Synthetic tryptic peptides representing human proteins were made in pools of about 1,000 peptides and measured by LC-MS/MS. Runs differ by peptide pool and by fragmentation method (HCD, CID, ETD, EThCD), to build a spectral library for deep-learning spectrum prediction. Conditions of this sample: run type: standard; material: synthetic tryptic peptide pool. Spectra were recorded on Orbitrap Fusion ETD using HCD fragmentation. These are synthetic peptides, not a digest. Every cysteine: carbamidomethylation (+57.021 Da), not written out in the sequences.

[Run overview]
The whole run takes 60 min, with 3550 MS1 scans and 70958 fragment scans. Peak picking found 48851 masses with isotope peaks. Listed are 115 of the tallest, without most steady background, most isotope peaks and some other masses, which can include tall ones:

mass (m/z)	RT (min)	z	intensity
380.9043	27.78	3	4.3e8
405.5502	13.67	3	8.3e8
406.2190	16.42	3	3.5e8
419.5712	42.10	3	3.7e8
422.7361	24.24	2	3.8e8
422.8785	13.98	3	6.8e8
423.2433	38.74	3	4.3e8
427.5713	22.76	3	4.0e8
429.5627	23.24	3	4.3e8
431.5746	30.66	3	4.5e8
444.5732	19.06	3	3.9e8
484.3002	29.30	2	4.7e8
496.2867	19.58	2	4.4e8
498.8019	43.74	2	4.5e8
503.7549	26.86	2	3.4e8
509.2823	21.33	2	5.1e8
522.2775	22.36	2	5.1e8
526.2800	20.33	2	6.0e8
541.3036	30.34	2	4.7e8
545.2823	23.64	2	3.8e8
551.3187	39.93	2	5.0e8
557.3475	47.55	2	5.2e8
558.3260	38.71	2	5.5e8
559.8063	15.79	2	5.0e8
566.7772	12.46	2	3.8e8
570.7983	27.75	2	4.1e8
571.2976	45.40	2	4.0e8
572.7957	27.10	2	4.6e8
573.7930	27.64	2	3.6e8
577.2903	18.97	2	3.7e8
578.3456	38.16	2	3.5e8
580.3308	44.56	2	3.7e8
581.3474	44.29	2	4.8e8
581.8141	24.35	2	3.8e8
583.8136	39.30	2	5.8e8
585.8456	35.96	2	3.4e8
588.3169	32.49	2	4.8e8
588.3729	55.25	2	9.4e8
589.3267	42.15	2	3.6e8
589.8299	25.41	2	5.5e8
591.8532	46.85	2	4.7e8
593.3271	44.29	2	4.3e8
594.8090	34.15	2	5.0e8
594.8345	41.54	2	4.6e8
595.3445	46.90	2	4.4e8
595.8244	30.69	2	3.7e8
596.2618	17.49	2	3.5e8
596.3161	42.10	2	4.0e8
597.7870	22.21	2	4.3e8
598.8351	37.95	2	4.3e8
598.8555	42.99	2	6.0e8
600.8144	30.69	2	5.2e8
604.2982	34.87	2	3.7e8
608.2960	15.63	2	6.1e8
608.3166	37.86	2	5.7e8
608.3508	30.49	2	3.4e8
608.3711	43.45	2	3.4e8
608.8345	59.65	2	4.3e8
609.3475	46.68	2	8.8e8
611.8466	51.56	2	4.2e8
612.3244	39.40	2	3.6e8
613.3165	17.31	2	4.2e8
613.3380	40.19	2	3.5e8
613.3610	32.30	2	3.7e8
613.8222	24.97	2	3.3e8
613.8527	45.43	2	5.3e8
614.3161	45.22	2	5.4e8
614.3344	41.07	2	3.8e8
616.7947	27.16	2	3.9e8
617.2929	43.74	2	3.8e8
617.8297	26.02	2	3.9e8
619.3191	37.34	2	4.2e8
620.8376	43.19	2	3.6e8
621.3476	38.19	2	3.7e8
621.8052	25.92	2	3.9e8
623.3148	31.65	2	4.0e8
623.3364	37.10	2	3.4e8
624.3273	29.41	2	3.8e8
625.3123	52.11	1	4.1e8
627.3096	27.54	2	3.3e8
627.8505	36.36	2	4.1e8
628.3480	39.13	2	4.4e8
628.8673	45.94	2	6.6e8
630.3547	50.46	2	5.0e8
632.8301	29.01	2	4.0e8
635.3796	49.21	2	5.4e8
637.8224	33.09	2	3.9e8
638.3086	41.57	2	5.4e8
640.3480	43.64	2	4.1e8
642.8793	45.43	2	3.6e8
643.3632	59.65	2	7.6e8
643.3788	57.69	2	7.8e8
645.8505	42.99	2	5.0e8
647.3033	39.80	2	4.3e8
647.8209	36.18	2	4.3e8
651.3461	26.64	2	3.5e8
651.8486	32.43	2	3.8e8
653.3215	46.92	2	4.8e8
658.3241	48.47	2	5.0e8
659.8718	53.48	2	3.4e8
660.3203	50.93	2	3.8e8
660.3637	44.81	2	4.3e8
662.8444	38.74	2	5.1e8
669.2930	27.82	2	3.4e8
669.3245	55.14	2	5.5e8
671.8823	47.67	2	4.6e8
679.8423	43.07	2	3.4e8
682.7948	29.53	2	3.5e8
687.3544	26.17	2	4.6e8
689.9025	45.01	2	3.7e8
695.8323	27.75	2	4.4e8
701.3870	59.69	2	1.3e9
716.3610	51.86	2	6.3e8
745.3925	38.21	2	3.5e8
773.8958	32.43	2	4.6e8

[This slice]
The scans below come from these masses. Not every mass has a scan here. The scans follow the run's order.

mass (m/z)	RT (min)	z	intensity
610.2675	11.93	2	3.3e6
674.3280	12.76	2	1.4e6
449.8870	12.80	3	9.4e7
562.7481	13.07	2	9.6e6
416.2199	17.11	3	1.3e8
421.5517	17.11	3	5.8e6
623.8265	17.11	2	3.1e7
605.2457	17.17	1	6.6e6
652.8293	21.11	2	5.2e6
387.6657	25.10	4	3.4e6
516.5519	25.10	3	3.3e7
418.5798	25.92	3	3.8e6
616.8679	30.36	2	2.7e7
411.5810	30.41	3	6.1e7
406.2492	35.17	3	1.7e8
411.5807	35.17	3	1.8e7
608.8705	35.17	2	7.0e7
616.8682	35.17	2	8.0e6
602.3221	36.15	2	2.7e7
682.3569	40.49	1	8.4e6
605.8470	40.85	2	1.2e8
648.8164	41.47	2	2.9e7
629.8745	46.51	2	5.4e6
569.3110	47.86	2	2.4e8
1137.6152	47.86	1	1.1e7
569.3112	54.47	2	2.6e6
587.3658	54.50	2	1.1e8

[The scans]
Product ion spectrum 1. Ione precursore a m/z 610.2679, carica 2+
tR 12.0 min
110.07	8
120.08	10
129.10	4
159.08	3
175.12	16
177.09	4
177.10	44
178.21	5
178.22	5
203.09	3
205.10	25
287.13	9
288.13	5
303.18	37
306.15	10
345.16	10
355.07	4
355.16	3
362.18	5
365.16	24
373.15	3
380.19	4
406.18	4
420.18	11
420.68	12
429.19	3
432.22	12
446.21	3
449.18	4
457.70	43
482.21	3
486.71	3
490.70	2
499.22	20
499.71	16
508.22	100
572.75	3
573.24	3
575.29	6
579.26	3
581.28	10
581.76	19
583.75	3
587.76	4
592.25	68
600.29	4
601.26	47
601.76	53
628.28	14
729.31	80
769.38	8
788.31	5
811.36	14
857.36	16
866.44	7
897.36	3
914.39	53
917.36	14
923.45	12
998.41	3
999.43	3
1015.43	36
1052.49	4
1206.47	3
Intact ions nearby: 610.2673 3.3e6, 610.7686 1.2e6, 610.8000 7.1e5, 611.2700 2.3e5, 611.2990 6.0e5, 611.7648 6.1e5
Candidate: GFTGQHCEQR [very high, 99%]
Ions assigned:
mz,ion
508.22,y8^2+
729.31,y5
592.25,y4
601.76,prec-NH3^2+
914.39,y7
601.26,prec-H2O^2+
177.10,a2
457.70,y7^2+
303.18,y2
1015.43,y8
205.10,b2
365.16,y5^2+
499.22,y8-H2O^2+
581.76,y9^2+
857.36,y6
175.12,y1
499.71,y8-NH3^2+
917.36,b8
628.28,b6
432.22,y3
420.68,y6-NH3^2+
420.18,y6-H2O^2+
120.08,immonium F
306.15,b3
345.16,b4-H2O
287.13,int(TGQ)
110.07,immonium H
788.31,b7
288.13,b3-H2O
600.29,a6
449.18,y7-NH3^2+
897.36,y7-NH3
429.19,y6^2+
573.24,y9-NH3^2+
998.41,y8-NH3
572.75,y9-H2O^2+
159.08,int(TG)

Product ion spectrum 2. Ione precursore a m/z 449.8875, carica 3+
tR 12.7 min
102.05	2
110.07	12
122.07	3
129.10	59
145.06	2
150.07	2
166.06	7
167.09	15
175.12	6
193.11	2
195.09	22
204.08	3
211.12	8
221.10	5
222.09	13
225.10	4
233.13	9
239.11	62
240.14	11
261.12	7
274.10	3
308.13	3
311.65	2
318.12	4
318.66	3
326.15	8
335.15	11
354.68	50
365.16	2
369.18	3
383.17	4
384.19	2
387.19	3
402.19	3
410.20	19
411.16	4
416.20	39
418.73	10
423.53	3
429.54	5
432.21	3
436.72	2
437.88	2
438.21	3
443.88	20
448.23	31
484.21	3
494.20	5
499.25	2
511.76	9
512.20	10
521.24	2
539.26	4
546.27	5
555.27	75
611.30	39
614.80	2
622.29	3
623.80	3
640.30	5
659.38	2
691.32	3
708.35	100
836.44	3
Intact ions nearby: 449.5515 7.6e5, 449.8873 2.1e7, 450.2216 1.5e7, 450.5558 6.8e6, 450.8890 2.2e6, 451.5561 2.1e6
Candidate: THSGEKPYICR [very high, 99%]
Ions assigned:
mz,ion
708.35,y5
555.27,y9^2+
239.11,b2
354.68,y5^2+
611.30,y4
416.20,y10^3+
448.23,y3
443.88,prec-H2O^3+
110.07,immonium H
335.15,y2
418.73,y6^2+
233.13,int(PY-CO)
511.76,y8^2+
211.12,a2
326.15,b3
261.12,int(PY)
175.12,y1
494.20,b5-H2O
546.27,y9-H2O^2+
640.30,b6
221.10,b2-H2O
383.17,b4
318.12,y2-NH3
411.16,int(HSGE)
225.10,int(HS)
623.80,y10^2+
308.13,b3-H2O
836.44,y6
274.10,int(SGE)
402.19,int(SGEK)
369.18,b7^2+
691.32,y5-NH3
622.29,b6-H2O
365.16,b4-H2O
145.06,int(SG)
311.65,b6-H2O^2+
102.05,immonium E
614.80,y10-H2O^2+

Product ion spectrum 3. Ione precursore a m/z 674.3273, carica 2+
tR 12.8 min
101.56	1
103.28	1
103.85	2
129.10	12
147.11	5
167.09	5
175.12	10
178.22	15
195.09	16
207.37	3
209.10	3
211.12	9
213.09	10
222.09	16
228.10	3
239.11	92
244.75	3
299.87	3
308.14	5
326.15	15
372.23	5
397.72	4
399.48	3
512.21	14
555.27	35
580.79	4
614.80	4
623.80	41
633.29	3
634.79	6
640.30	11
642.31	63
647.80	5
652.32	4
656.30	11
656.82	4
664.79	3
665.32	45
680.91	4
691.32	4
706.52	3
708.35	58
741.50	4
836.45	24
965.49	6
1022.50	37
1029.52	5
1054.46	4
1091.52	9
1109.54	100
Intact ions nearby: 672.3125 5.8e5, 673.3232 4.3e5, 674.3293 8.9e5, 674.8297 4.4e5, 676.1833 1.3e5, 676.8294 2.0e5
The same neutral mass as scan 2, at another charge and at about the same time. Recurring here: scan 2's b2, b3, b6, y1, y5, y6, y9^2+ and y10^2+.
Candidate: THSGEKPYICR [very high, 99%]
Ions assigned:
mz,ion
1109.54,y9
239.11,b2
708.35,y5
665.32,prec-H2O^2+
623.80,y10^2+
1022.50,y8
555.27,y9^2+
836.45,y6
326.15,b3
512.21,b5
640.30,b6
175.12,y1
211.12,a2
1091.52,y9-H2O
965.49,y7
308.14,b3-H2O
691.32,y5-NH3
614.80,y10-H2O^2+

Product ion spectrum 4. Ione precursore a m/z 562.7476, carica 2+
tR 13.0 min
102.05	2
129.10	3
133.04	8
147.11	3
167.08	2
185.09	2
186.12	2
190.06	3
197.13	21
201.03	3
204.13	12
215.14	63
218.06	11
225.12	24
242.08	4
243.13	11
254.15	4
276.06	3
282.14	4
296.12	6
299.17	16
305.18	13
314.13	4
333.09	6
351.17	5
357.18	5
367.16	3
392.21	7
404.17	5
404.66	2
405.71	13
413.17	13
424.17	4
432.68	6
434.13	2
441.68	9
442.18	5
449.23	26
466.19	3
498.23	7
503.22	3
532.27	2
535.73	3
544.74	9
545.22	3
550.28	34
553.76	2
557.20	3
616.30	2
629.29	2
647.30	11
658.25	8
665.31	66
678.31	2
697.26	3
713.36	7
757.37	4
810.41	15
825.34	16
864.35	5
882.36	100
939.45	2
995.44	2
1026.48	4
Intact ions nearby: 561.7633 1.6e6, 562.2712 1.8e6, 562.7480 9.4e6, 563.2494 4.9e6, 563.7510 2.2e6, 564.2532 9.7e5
Candidate: ELGCDTGSTGK [very high, 99%]
Ions assigned:
mz,ion
882.36,y9
665.31,y7
215.14,a2
550.28,y6
449.23,y5
225.12,y5^2+
825.34,y8
413.17,y8^2+
305.18,y3
204.13,y2
218.06,int(GC)
243.13,b2
647.30,y7-H2O
441.68,y9^2+
133.04,immonium C(cam)
658.25,b6-H2O
392.21,y4
498.23,y10^2+
432.68,y9-H2O^2+
333.09,int(GCD)
442.18,b4-H2O
404.17,y8-H2O^2+
864.35,y9-H2O
282.14,b3-H2O
190.06,int(GC-CO)
147.11,y1
557.20,b5-H2O
129.10,y1-H2O
276.06,int(CD)
434.13,int(GCDT)
102.05,a1
532.27,y6-H2O
404.66,y8-NH3^2+
995.44,y10
186.12,y2-H2O

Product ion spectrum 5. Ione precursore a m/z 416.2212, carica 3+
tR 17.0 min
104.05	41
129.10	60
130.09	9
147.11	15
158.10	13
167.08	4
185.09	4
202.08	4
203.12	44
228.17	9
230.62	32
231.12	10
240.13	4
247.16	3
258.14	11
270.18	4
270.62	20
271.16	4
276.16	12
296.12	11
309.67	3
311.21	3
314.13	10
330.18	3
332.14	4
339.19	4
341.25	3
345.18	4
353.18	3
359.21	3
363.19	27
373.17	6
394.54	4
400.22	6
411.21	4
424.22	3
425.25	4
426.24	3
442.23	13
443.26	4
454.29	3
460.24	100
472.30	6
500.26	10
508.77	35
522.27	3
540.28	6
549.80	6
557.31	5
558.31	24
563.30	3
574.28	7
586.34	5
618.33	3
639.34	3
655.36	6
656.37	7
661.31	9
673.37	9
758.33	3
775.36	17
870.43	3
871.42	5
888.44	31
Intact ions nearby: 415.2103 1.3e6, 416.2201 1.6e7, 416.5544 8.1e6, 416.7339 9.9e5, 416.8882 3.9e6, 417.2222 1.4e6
Candidate: MVKLNSNPSEK [very high, 99%]
Ions assigned:
mz,ion
460.24,y4
129.10,y1-H2O
203.12,a2
104.05,immonium M
508.77,y9^2+
230.62,y4^2+
888.44,y8
363.19,y3
558.31,y10^2+
775.36,y7
147.11,y1
442.23,y4-H2O
276.16,y2
258.14,y2-H2O
296.12,int(PSE-H2O)
314.13,int(PSE)
500.26,y9-NH3^2+
231.12,b2
673.37,b6
130.09,y1-NH3
228.17,int(VK)
661.31,y6
574.28,y5
655.36,b6-H2O
472.30,b4
549.80,y10-NH3^2+
871.42,y8-NH3
586.34,b5
167.08,int(PS-H2O)
185.09,int(PS)
202.08,int(NS)
345.18,y3-H2O
443.26,int(KLNS)
454.29,b4-H2O
870.43,y8-H2O
341.25,int(VKL)
758.33,y7-NH3
359.21,b3

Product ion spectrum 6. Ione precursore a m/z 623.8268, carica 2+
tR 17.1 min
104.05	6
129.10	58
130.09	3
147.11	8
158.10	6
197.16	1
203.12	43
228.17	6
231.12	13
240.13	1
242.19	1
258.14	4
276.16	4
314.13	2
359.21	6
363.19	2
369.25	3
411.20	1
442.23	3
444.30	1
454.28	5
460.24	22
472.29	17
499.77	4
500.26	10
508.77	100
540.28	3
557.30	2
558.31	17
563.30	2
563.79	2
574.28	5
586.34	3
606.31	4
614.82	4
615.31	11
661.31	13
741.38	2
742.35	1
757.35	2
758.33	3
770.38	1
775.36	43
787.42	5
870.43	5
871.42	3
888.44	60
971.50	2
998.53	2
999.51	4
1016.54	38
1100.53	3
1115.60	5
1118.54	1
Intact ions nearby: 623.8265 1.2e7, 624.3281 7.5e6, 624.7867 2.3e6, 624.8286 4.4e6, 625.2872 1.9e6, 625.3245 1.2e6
The same neutral mass as scan 5, at another charge and at about the same time. Shared peaks include scan 5's y3, y4, y5, y6, y7, y8, y9^2+ and y10^2+.
Candidate: MVKLNSNPSEK [very high, 99%]
Ions assigned:
mz,ion
508.77,y9^2+
888.44,y8
129.10,y1-H2O
775.36,y7
203.12,a2
1016.54,y9
460.24,y4
558.31,y10^2+
472.29,b4
231.12,b2
661.31,y6
615.31,prec-NH3^2+
500.26,y9-NH3^2+
147.11,y1
359.21,b3
104.05,immonium M
228.17,int(VK)
454.28,b4-H2O
870.43,y8-H2O
787.42,b7
1115.60,y10
574.28,y5
276.16,y2
614.82,prec-H2O^2+
499.77,y9-H2O^2+
999.51,y9-NH3
258.14,y2-H2O
442.23,y4-H2O
758.33,y7-NH3
586.34,b5
130.09,y1-NH3
1100.53,b10
871.42,y8-NH3
998.53,y9-H2O
363.19,y3
757.35,y7-H2O
971.50,b9
314.13,int(PSE)
242.19,int(KL)
770.38,b7-NH3
444.30,a4

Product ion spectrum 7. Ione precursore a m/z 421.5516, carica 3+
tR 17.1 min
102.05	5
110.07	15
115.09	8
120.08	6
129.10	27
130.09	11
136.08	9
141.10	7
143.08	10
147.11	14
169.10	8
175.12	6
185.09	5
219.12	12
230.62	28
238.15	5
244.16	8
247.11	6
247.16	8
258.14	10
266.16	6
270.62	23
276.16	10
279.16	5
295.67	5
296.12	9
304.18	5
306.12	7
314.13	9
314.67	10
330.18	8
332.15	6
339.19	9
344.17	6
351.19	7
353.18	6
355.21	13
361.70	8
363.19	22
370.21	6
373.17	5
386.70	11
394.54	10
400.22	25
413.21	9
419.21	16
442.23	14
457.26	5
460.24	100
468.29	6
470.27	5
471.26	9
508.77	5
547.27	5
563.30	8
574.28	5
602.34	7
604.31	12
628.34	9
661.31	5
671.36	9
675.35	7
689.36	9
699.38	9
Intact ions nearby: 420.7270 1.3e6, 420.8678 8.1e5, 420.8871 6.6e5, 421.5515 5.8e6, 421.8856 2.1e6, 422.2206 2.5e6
Relative to scan 5, this peptide measures about 15.99 Da heavier. The peaks in common include that scan's y1, y2, y3, y4, y4^2+, y5, y6 and y9^2+. Shifted by that mass: scan 5's b2 to 247.11, b5 to 602.34, b6 to 689.36.
Candidate: M(ox)VKLNSNPSEK [very high, 99%]
Ions assigned:
mz,ion
460.24,y4
230.62,y4^2+
129.10,y1-H2O
400.22,prec-CH4SO^3+
363.19,y3
147.11,y1
442.23,y4-H2O
219.12,a2
130.09,y1-NH3
258.14,y2-H2O
276.16,y2
314.13,int(PSE)
689.36,b6
471.26,b4-NH3
296.12,int(PSE-H2O)
671.36,b6-H2O
602.34,b5
247.11,b2
574.28,y5
661.31,y6
185.09,int(PS)
508.77,y9^2+
102.05,immonium E

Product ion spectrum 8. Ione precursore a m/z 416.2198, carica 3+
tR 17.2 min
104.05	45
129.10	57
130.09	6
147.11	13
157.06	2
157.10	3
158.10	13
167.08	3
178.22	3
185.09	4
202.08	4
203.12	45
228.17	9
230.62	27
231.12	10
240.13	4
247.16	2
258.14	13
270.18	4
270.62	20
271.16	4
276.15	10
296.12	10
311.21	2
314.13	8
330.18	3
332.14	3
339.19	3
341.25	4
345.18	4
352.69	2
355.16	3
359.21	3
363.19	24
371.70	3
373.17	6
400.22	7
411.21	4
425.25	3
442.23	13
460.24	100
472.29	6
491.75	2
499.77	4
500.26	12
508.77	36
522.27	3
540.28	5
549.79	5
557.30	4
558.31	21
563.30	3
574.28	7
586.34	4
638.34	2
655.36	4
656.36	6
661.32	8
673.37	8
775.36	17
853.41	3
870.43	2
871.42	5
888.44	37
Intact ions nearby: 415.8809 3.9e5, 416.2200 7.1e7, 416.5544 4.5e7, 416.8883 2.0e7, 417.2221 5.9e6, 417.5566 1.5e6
The same neutral mass as scan 6, in a different charge state and at about the same time. The peaks in common include scan 6's y3, y4, y5, y6, y7, y8, y9^2+ and y10^2+.
Candidate: MVKLNSNPSEK [very high, 99%]
Ions assigned:
mz,ion
460.24,y4
129.10,y1-H2O
203.12,a2
104.05,immonium M
888.44,y8
508.77,y9^2+
230.62,y4^2+
363.19,y3
558.31,y10^2+
775.36,y7
442.23,y4-H2O
147.11,y1
258.14,y2-H2O
500.26,y9-NH3^2+
231.12,b2
296.12,int(PSE-H2O)
276.15,y2
228.17,int(VK)
314.13,int(PSE)
661.32,y6
673.37,b6
574.28,y5
130.09,y1-NH3
472.29,b4
549.79,y10-NH3^2+
871.42,y8-NH3
202.08,int(NS)
655.36,b6-H2O
586.34,b5
341.25,int(VKL)
185.09,int(PS)
499.77,y9-H2O^2+
345.18,y3-H2O
167.08,int(PS-H2O)
359.21,b3
157.10,int(PS-CO)
870.43,y8-H2O

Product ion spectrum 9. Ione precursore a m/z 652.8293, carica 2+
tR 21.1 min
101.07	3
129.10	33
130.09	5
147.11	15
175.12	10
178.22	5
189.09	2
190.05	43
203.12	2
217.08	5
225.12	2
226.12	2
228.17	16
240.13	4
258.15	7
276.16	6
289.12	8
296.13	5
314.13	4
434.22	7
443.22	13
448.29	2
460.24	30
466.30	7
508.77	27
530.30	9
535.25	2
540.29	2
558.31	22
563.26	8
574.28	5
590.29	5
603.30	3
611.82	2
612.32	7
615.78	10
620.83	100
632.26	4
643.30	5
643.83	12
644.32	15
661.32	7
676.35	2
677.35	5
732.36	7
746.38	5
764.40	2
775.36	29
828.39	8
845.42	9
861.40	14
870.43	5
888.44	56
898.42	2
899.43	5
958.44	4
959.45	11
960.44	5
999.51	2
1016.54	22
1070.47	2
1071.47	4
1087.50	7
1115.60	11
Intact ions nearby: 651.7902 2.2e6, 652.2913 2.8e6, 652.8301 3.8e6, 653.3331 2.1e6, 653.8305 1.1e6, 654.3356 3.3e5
Against scan 7, the neutral mass is about 42.01 Da heavier. The peaks in common include that scan's y1, y2, y4, y5, y6 and y9^2+. Moved by the same mass: scan 7's b2 to 289.12.
Candidate: (ac)-M(ox)VKLNSNPSEK [very high, 99%]
Ions assigned:
mz,ion
620.83,prec-CH4SO^2+
888.44,y8
190.05,b1
129.10,y1-H2O
460.24,y4
775.36,y7
508.77,y9^2+
1016.54,y9
558.31,y10^2+
228.17,int(VK)
147.11,y1
644.32,prec-H2O^2+ M+1
643.83,prec-H2O^2+
1115.60,y10
845.42,b7
530.30,b4
289.12,b2
828.39,b7-NH3
661.32,y6
258.15,y2-H2O
466.30,b4-CH4SO
276.16,y2
574.28,y5
643.30,y6-H2O
217.08,int(SE)
130.09,y1-NH3
870.43,y8-H2O
296.13,int(PSE-H2O)
314.13,int(PSE)
225.12,b2-CH4SO
189.09,int(SE-CO)
999.51,y9-NH3

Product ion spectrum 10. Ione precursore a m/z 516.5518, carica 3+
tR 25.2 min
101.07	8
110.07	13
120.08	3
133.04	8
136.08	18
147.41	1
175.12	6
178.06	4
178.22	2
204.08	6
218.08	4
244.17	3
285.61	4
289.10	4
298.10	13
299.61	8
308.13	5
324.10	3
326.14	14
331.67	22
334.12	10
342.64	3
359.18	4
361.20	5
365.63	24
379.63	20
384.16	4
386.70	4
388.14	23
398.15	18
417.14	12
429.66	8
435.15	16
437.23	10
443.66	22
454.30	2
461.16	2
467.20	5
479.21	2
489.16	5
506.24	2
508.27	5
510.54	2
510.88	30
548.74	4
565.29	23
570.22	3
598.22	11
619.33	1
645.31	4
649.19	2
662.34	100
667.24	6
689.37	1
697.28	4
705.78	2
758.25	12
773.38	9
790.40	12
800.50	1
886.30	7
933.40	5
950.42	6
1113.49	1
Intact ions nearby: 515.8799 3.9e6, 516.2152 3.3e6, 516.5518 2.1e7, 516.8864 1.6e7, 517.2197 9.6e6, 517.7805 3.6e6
Candidate: HCHYCQPGFWR [very high, 99%]
Ions assigned:
mz,ion
662.34,y5
510.88,prec-NH3^3+
565.29,y4
331.67,y5^2+
443.66,b6^2+
379.63,b5^2+
136.08,immonium Y
435.15,b3
110.07,immonium H
298.10,b2
417.14,b3-H2O
758.25,b5
790.40,y6
598.22,b4
773.38,y6-NH3
101.07,immonium Q
133.04,immonium C(cam)
299.61,b4^2+
886.30,b6
175.12,y1
950.42,y7
508.27,y3
933.40,y7-NH3
361.20,y2
467.20,y7-NH3^2+
645.31,y5-NH3
218.08,b3^2+
697.28,y10-NH3^2+
289.10,int(CQ)
548.74,y8-NH3^2+
570.22,a4
120.08,immonium F
324.10,int(YC)
461.16,int(CHY)
510.54,prec-H2O^3+
1113.49,y8

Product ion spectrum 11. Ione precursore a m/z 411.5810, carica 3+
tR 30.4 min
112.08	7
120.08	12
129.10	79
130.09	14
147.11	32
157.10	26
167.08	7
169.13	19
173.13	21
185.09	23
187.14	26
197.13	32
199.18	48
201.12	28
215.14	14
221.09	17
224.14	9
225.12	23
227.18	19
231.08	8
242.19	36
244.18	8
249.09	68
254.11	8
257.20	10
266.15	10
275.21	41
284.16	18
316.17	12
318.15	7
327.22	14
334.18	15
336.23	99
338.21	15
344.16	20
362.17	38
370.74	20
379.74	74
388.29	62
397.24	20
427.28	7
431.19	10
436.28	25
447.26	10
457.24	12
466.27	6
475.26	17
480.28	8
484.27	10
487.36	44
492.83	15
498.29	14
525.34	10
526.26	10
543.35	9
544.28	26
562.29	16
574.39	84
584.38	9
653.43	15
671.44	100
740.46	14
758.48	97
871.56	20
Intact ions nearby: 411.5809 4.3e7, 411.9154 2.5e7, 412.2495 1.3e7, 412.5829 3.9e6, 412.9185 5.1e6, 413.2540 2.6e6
Candidate: M(ox)TLISPSVLKK [very high, 99%]
Ions assigned:
mz,ion
671.44,y6
336.23,y6^2+
758.48,y7
574.39,y5
129.10,y1-H2O
379.74,y7^2+
249.09,b2
388.29,y3
199.18,int(LI-CO)
487.36,y4
275.21,y2
362.17,b3
242.19,int(LK)
147.11,y1
197.13,int(TL-H2O)
201.12,int(IS)
544.28,b5-H2O
187.14,int(TL-CO)
436.28,y8^2+
185.09,b2-CH4SO
173.13,int(IS-CO)
871.56,y8
344.16,b3-H2O
397.24,int(PSVL)
370.74,y7-H2O^2+
227.18,int(LI)
284.16,int(PSV)
221.09,a2
475.26,b4
562.29,b5
334.18,a3
653.43,y6-H2O
492.83,y9^2+
215.14,int(TL)
327.22,y6-H2O^2+
130.09,y1-NH3
740.46,y7-H2O
498.29,b5-CH4SO
457.24,b4-H2O
447.26,a4
257.20,y2-H2O
266.15,int(PSV-H2O)
525.34,int(PSVLK)
543.35,y10^2+
231.08,b2-H2O
244.18,y4^2+
427.28,y8-H2O^2+

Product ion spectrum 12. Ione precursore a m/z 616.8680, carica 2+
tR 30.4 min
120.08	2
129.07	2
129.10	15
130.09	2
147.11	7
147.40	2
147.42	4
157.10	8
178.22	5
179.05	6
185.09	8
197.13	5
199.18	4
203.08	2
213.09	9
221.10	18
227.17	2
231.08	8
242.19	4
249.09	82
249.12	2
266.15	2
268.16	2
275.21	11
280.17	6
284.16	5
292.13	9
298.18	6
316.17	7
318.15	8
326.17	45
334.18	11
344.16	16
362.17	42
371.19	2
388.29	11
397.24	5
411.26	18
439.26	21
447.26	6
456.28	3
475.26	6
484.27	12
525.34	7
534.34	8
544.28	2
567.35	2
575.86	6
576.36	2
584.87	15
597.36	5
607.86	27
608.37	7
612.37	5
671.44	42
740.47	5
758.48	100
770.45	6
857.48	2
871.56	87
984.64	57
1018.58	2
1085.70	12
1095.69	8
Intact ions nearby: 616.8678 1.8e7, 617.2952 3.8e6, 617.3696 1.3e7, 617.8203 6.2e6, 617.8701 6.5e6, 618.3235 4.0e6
Same neutral mass as scan 11, at another charge and at about the same time. The peaks in common include that scan's b3, b4, y1, y2, y3, y6, y7 and y8.
Candidate: M(ox)TLISPSVLKK [very high, 99%]
Ions assigned:
mz,ion
758.48,y7
871.56,y8
249.09,b2
984.64,y9
362.17,b3
671.44,y6
607.86,prec-H2O^2+
221.10,a2
411.26,b4-CH4SO
344.16,b3-H2O
584.87,prec-CH4SO^2+
129.10,y1-H2O
1085.70,y10
388.29,y3
275.21,y2
334.18,a3
231.08,b2-H2O
185.09,b2-CH4SO
534.34,y10-H2O^2+
608.37,prec-H2O^2+ M+1
525.34,int(PSVLK)
147.11,y1
298.18,b3-CH4SO
475.26,b4
447.26,a4
397.24,int(PSVL)
284.16,int(PSV)
199.18,int(LI-CO)
242.19,int(LK)
371.19,int(SPSV)
130.09,y1-NH3
227.17,int(LI)
544.28,b5-H2O
266.15,int(PSV-H2O)

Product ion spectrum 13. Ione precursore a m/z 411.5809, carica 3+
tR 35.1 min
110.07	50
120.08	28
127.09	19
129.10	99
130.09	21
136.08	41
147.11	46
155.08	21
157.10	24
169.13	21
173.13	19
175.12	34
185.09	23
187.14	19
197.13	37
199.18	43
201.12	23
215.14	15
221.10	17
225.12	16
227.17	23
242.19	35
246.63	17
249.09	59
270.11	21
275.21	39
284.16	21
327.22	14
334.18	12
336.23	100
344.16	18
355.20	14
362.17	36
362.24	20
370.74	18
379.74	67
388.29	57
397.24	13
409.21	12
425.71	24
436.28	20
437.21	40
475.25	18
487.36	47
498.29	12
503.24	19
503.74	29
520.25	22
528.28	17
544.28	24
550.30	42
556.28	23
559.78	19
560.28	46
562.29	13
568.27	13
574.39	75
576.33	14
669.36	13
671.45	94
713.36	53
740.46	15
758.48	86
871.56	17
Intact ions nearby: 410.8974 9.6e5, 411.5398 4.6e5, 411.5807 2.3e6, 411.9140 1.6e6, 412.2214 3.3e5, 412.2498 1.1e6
The same precursor as scan 11, but 5 min later. The peaks in common include that scan's y4, y5, y6, y6^2+, y7, y7^2+, y8 and y8^2+.
Candidate: M(ox)TLISPSVLKK [very high, 99%]
Ions assigned:
mz,ion
336.23,y6^2+
129.10,y1-H2O
671.45,y6
758.48,y7
574.39,y5
379.74,y7^2+
249.09,b2
388.29,y3
487.36,y4
147.11,y1
199.18,int(LI-CO)
275.21,y2
197.13,int(TL-H2O)
362.17,b3
242.19,int(LK)
544.28,b5-H2O
185.09,b2-CH4SO
201.12,int(IS)
227.17,int(LI)
284.16,int(PSV)
130.09,y1-NH3
436.28,y8^2+
187.14,int(TL-CO)
173.13,int(IS-CO)
370.74,y7-H2O^2+
475.25,b4
344.16,b3-H2O
221.10,a2
871.56,y8
215.14,int(TL)
740.46,y7-H2O
327.22,y6-H2O^2+
397.24,int(PSVL)
562.29,b5
334.18,a3
498.29,b5-CH4SO

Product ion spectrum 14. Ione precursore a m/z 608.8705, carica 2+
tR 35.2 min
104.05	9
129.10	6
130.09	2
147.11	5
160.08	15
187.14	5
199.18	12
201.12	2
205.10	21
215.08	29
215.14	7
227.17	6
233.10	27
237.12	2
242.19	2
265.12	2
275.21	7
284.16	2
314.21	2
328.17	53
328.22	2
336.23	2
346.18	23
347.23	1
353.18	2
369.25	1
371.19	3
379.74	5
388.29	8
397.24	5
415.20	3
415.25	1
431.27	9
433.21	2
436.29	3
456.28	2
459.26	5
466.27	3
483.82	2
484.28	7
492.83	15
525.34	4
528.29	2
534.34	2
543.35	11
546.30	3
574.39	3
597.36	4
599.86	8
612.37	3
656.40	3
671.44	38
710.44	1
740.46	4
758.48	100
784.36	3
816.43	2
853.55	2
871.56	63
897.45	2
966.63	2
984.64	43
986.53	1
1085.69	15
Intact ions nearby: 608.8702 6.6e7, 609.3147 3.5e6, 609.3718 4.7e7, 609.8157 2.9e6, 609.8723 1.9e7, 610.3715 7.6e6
Against scan 13, this peptide measures about 15.99 Da lighter. Recurring here: scan 13's y3, y5, y6, y6^2+, y7, y7^2+, y8 and y8^2+. Shifted by that mass: scan 13's b2 to 233.10, b3 to 346.18, b4 to 459.26, b5 to 546.30.
Candidate: MTLISPSVLKK [very high, 99%]
Ions assigned:
mz,ion
758.48,y7
871.56,y8
328.17,b3-H2O
984.64,y9
671.44,y6
215.08,b2-H2O
233.10,b2
346.18,b3
205.10,a2
492.83,y9^2+
1085.69,y10
199.18,int(LI-CO)
543.35,y10^2+
431.27,a4
104.05,immonium M
388.29,y3
599.86,prec-H2O^2+
275.21,y2
215.14,int(TL)
129.10,y1-H2O
227.17,int(LI)
147.11,y1
187.14,int(TL-CO)
379.74,y7^2+
459.26,b4
397.24,int(PSVL)
525.34,int(PSVLK)
740.46,y7-H2O
371.19,int(SPSV)
546.30,b5
574.39,y5
436.29,y8^2+
314.21,int(LIS)
328.22,int(TLI)
284.16,int(PSV)
242.19,int(LK)
853.55,y8-H2O
201.12,int(IS)
483.82,y9-H2O^2+
528.29,b5-H2O
130.09,y1-NH3
336.23,y6^2+
534.34,y10-H2O^2+
966.63,y9-H2O
415.25,int(TLIS)

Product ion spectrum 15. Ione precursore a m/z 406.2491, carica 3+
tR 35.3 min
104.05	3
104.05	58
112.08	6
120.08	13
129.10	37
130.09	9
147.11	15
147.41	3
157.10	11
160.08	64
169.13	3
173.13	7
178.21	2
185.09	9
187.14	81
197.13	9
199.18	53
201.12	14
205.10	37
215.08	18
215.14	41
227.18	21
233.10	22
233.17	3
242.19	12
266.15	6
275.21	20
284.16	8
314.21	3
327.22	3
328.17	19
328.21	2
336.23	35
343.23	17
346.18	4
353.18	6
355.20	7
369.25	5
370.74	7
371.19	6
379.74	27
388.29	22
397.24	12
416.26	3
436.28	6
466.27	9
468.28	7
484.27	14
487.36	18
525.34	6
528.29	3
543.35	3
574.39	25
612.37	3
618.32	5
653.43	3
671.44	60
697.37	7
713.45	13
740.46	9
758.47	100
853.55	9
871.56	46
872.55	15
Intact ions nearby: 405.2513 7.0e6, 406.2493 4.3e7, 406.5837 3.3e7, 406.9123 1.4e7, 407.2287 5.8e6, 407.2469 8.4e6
Same neutral mass as scan 14, at another charge and at about the same time. Shared peaks include scan 14's y5, y6, y6^2+, y7, y7^2+, y8, y8^2+ and y10^2+.
Candidate: MTLISPSVLKK [very high, 99%]
Ions assigned:
mz,ion
758.47,y7
187.14,int(TL-CO)
671.44,y6
104.05,immonium M
199.18,int(LI-CO)
871.56,y8
215.14,int(TL)
129.10,y1-H2O
205.10,a2
336.23,y6^2+
379.74,y7^2+
574.39,y5
388.29,y3
233.10,b2
227.18,int(LI)
275.21,y2
328.17,b3-H2O
215.08,b2-H2O
487.36,y4
147.11,y1
872.55,y8 M+1
201.12,int(IS)
242.19,int(LK)
397.24,int(PSVL)
157.10,int(SP-CO)
185.09,int(SP)
853.55,y8-H2O
197.13,int(TL-H2O)
740.46,y7-H2O
130.09,y1-NH3
284.16,int(PSV)
173.13,int(IS-CO)
370.74,y7-H2O^2+
525.34,int(PSVLK)
266.15,int(PSV-H2O)
371.19,int(SPSV)
436.28,y8^2+
346.18,b3
327.22,y6-H2O^2+
314.21,int(LIS)
543.35,y10^2+
528.29,b5-H2O

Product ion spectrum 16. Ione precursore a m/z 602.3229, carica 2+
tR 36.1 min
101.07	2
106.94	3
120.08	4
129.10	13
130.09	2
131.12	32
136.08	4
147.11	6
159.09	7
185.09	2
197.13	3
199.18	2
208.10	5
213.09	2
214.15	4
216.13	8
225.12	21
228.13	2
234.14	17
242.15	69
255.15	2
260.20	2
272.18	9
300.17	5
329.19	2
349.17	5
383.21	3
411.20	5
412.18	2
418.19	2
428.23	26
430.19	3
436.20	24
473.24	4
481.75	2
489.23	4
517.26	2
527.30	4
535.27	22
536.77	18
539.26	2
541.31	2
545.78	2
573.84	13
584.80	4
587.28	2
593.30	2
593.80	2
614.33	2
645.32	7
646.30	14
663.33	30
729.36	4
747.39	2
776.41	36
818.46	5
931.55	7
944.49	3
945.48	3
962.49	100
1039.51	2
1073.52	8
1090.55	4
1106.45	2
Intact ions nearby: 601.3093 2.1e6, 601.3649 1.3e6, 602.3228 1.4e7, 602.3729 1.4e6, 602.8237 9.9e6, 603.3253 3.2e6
Candidate: LQWIQVSDSK [very high, 99%]
Ions assigned:
mz,ion
962.49,y8
242.15,b2
776.41,y7
663.33,y6
428.23,b3
436.20,y4
535.27,y5
225.12,b2-NH3
536.77,y9-H2O^2+
234.14,y2
646.30,y6-NH3
129.10,y1-H2O
272.18,int(WI-CO)
216.13,y2-H2O
1073.52,y9-NH3
159.09,immonium W
645.32,y6-H2O
147.11,y1
349.17,y3
411.20,b3-NH3
300.17,int(WI)
214.15,a2
527.30,int(WIQV)
1090.55,y9
473.24,y8-NH3^2+
945.48,y8-NH3
944.49,y8-H2O
430.19,int(QVSD)
541.31,b4
228.13,int(QV)
130.09,y1-NH3
545.78,y9^2+
481.75,y8^2+
517.26,y5-H2O
101.07,immonium Q
1039.51,b9-H2O
418.19,y4-H2O

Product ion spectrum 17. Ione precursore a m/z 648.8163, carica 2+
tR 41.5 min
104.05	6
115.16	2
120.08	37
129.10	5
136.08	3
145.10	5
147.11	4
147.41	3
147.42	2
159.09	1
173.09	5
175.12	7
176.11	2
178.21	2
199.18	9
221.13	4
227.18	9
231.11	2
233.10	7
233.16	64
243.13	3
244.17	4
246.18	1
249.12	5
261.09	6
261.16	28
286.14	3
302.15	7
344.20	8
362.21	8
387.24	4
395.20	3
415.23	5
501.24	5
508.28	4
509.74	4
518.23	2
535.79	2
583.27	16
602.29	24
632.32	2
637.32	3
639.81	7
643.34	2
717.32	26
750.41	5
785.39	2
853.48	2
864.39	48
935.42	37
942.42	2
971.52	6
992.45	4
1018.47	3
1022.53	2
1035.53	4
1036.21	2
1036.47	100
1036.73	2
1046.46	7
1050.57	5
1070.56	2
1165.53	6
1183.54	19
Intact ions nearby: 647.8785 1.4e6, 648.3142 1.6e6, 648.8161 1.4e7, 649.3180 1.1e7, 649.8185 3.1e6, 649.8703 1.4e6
Candidate: IFTAFDTYYR [very high, 99%]
Ions assigned:
mz,ion
1036.47,y8
233.16,a2
864.39,y6
935.42,y7
120.08,immonium F
261.16,b2
717.32,y5
602.29,y4
1183.54,y9
583.27,y9-H2O^2+
344.20,b3-H2O
362.21,b3
639.81,prec-H2O^2+
175.12,y1
1165.53,y9-H2O
173.09,int(TA)
249.12,int(FT)
415.23,b4-H2O
145.10,int(TA-CO)
501.24,y3
509.74,y8-H2O^2+
221.13,int(FT-CO)
136.08,immonium Y
231.11,int(FT-H2O)

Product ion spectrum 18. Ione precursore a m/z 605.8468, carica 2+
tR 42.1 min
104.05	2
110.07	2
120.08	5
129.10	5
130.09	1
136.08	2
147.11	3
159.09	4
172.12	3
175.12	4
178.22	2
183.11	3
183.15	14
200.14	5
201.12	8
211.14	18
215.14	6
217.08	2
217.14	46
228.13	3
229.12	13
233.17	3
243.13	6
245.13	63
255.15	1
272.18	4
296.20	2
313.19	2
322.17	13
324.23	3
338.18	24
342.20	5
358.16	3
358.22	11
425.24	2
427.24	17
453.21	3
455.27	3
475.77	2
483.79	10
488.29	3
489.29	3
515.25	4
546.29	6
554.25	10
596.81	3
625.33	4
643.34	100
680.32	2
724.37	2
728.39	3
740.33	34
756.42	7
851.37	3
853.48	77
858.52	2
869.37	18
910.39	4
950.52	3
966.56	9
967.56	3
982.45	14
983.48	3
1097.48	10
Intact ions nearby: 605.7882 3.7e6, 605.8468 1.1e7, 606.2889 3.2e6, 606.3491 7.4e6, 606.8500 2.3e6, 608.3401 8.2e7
Candidate: no confident match

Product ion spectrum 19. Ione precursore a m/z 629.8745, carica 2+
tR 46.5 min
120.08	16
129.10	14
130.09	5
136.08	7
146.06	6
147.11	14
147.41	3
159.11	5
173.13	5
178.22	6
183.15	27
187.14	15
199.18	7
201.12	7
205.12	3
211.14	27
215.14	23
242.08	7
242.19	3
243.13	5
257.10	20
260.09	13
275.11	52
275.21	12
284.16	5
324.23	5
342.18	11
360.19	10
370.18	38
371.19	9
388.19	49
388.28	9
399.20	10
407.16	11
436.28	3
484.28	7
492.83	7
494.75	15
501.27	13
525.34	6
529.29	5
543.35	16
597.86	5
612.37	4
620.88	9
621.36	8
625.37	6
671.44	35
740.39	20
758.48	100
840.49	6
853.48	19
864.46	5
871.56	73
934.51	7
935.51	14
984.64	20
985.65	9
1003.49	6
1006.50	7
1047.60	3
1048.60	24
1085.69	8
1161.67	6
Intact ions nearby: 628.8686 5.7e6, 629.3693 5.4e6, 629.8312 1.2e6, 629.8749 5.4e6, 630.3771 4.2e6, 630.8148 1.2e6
Against scan 12, this peptide measures about 26.01 Da heavier. The peaks in common include that scan's y1, y2, y6, y7, y8, y9 and y10. Shifted by that mass: that scan's b2 to 275.11, b3 to 388.19, b4 to 501.27.
Candidate: (+26)-M(ox)TLISPSVLKK [high, 90%]
Ions assigned:
mz,ion
758.48,y7
871.56,y8
275.11,b2
388.19,b3
370.18,b3-H2O
671.44,y6
215.14,int(TL)
257.10,b2-H2O
984.64,y9
543.35,y10^2+
187.14,int(TL-CO)
129.10,y1-H2O
147.11,y1
501.27,b4
275.21,y2
360.19,a3
371.19,int(SPSV)
985.65,y9 M+1
621.36,prec-NH3^2+
1085.69,y10
201.12,int(IS)
492.83,y9^2+
525.34,int(PSVLK)
146.06,a1
173.13,int(IS-CO)
130.09,y1-NH3
284.16,int(PSV)
242.19,int(LK)
436.28,y8^2+

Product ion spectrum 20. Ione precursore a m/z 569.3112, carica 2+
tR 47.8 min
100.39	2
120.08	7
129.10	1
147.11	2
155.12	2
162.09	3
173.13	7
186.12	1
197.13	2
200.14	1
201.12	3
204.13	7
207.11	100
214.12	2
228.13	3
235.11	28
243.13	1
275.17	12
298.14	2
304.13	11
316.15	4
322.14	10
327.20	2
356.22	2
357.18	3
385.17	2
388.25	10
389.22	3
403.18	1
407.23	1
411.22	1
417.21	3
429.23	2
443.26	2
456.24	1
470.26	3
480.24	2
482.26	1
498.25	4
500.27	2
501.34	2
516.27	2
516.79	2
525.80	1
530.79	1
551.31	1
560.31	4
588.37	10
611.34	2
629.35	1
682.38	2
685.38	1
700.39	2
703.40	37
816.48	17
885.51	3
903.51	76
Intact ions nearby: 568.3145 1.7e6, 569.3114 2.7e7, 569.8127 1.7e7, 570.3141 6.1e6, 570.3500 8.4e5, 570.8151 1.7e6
Candidate: SFSIDSILAGK [very high, 99%]
Ions assigned:
mz,ion
207.11,a2
903.51,y9
703.40,y7
235.11,b2
816.48,y8
275.17,y3
304.13,b3-H2O
388.25,y4
322.14,b3
588.37,y6
173.13,int(SI-CO)
120.08,immonium F
204.13,y2
316.15,int(SID)
560.31,prec-H2O^2+
201.12,int(SI)
885.51,y9-H2O
417.21,b4-H2O
429.23,int(IDSI)
298.14,int(SID-H2O)
501.34,y5
443.26,y9-H2O^2+
516.79,y10-H2O^2+
147.11,y1
129.10,y1-H2O
403.18,int(SIDS)
186.12,y2-H2O
525.80,y10^2+
685.38,y7-H2O

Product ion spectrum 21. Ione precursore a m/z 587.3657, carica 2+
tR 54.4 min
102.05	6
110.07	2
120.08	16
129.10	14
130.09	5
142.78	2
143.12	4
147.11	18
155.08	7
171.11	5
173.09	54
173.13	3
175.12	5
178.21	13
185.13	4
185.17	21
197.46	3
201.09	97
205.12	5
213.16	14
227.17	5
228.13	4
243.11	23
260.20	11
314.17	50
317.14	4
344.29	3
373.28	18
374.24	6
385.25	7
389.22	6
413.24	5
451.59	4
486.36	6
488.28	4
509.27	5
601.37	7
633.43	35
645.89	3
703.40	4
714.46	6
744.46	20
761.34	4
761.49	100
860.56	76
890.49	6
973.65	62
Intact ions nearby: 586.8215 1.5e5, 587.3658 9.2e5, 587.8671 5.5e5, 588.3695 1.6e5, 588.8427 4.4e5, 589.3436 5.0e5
Candidate: AELVQFLLLK [very high, 99%]
Ions assigned:
mz,ion
761.49,y6
201.09,b2
860.56,y7
973.65,y8
173.09,a2
314.17,b3
633.43,y5
185.17,int(LV-CO)
744.46,y6-NH3
147.11,y1
373.28,y3
120.08,immonium F
213.16,int(LV)
129.10,y1-H2O
260.20,y2
385.25,a4
389.22,int(QFL)
374.24,int(FLL)
102.05,immonium E
486.36,y4
227.17,int(LL)
413.24,b4
130.09,y1-NH3
228.13,int(VQ)
488.28,int(LVQF)

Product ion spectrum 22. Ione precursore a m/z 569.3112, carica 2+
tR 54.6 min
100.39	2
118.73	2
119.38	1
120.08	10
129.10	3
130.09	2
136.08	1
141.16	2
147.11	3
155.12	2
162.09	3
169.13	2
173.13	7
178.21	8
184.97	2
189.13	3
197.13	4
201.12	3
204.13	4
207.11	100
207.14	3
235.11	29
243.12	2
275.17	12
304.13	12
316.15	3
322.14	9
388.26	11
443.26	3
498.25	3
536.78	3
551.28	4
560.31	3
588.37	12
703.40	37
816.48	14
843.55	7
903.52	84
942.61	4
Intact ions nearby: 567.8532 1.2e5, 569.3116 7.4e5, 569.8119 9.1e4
Same precursor as scan 20, but 7 min later. The peaks in common include scan 20's y1, y2, y3, y4, y6, y7, y8 and y9.
Candidate: SFSIDSILAGK [very high, 99%]
Ions assigned:
mz,ion
207.11,a2
903.52,y9
703.40,y7
235.11,b2
816.48,y8
275.17,y3
304.13,b3-H2O
588.37,y6
388.26,y4
120.08,immonium F
322.14,b3
173.13,int(SI-CO)
204.13,y2
129.10,y1-H2O
560.31,prec-H2O^2+
201.12,int(SI)
316.15,int(SID)
147.11,y1
443.26,y9-H2O^2+
130.09,y1-NH3

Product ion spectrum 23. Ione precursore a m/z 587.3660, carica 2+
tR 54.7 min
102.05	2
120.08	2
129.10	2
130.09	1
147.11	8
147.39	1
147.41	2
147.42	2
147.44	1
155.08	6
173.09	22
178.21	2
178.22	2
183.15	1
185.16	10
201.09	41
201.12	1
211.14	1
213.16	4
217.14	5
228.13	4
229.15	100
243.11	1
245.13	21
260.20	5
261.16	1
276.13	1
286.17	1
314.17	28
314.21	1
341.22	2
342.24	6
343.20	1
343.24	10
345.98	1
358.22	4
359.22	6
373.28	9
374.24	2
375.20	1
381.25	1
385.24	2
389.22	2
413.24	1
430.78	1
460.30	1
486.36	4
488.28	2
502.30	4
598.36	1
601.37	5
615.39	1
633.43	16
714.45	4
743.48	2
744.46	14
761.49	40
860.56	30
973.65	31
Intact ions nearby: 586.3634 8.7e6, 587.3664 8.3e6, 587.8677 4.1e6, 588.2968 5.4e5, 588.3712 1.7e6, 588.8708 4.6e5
Same precursor as scan 21 and at about the same time. The peaks in common include that scan's y1, y2, y3, y4, y5, y6, y7 and y8.
Candidate: AELVQFLLLK [very high, 99%]
Ions assigned:
mz,ion
201.09,b2
761.49,y6
973.65,y8
860.56,y7
314.17,b3
173.09,a2
633.43,y5
744.46,y6-NH3
185.16,int(LV-CO)
373.28,y3
147.11,y1
260.20,y2
502.30,int(QFLL)
213.16,int(LV)
486.36,y4
228.13,int(VQ)
389.22,int(QFL)
102.05,immonium E
385.24,a4
488.28,int(LVQF)
374.24,int(FLL)
341.22,int(LVQ)
120.08,immonium F
129.10,y1-H2O
413.24,b4
381.25,y6^2+
130.09,y1-NH3
286.17,a3
375.20,int(VQF)
276.13,int(QF)
261.16,int(FL)
430.78,y7^2+

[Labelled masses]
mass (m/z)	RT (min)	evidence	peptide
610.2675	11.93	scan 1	GFTGQHCEQR
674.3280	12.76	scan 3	THSGEKPYICR
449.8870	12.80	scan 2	THSGEKPYICR
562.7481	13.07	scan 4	ELGCDTGSTGK
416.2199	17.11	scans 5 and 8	MVKLNSNPSEK
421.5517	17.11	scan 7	M(ox)VKLNSNPSEK
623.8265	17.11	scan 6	MVKLNSNPSEK
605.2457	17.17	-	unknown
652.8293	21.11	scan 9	(ac)-M(ox)VKLNSNPSEK
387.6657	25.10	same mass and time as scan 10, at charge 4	HCHYCQPGFWR
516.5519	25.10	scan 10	HCHYCQPGFWR
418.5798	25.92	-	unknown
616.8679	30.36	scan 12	M(ox)TLISPSVLKK
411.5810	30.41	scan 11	M(ox)TLISPSVLKK
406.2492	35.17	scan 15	MTLISPSVLKK
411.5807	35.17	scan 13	M(ox)TLISPSVLKK
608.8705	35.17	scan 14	MTLISPSVLKK
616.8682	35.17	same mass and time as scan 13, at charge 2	M(ox)TLISPSVLKK
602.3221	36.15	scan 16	LQWIQVSDSK
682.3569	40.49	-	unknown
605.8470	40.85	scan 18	unknown
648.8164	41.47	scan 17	IFTAFDTYYR
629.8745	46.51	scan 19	(+26)-M(ox)TLISPSVLKK
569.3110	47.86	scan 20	SFSIDSILAGK
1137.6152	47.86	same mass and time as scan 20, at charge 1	SFSIDSILAGK
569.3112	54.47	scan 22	SFSIDSILAGK
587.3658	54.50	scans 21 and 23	AELVQFLLLK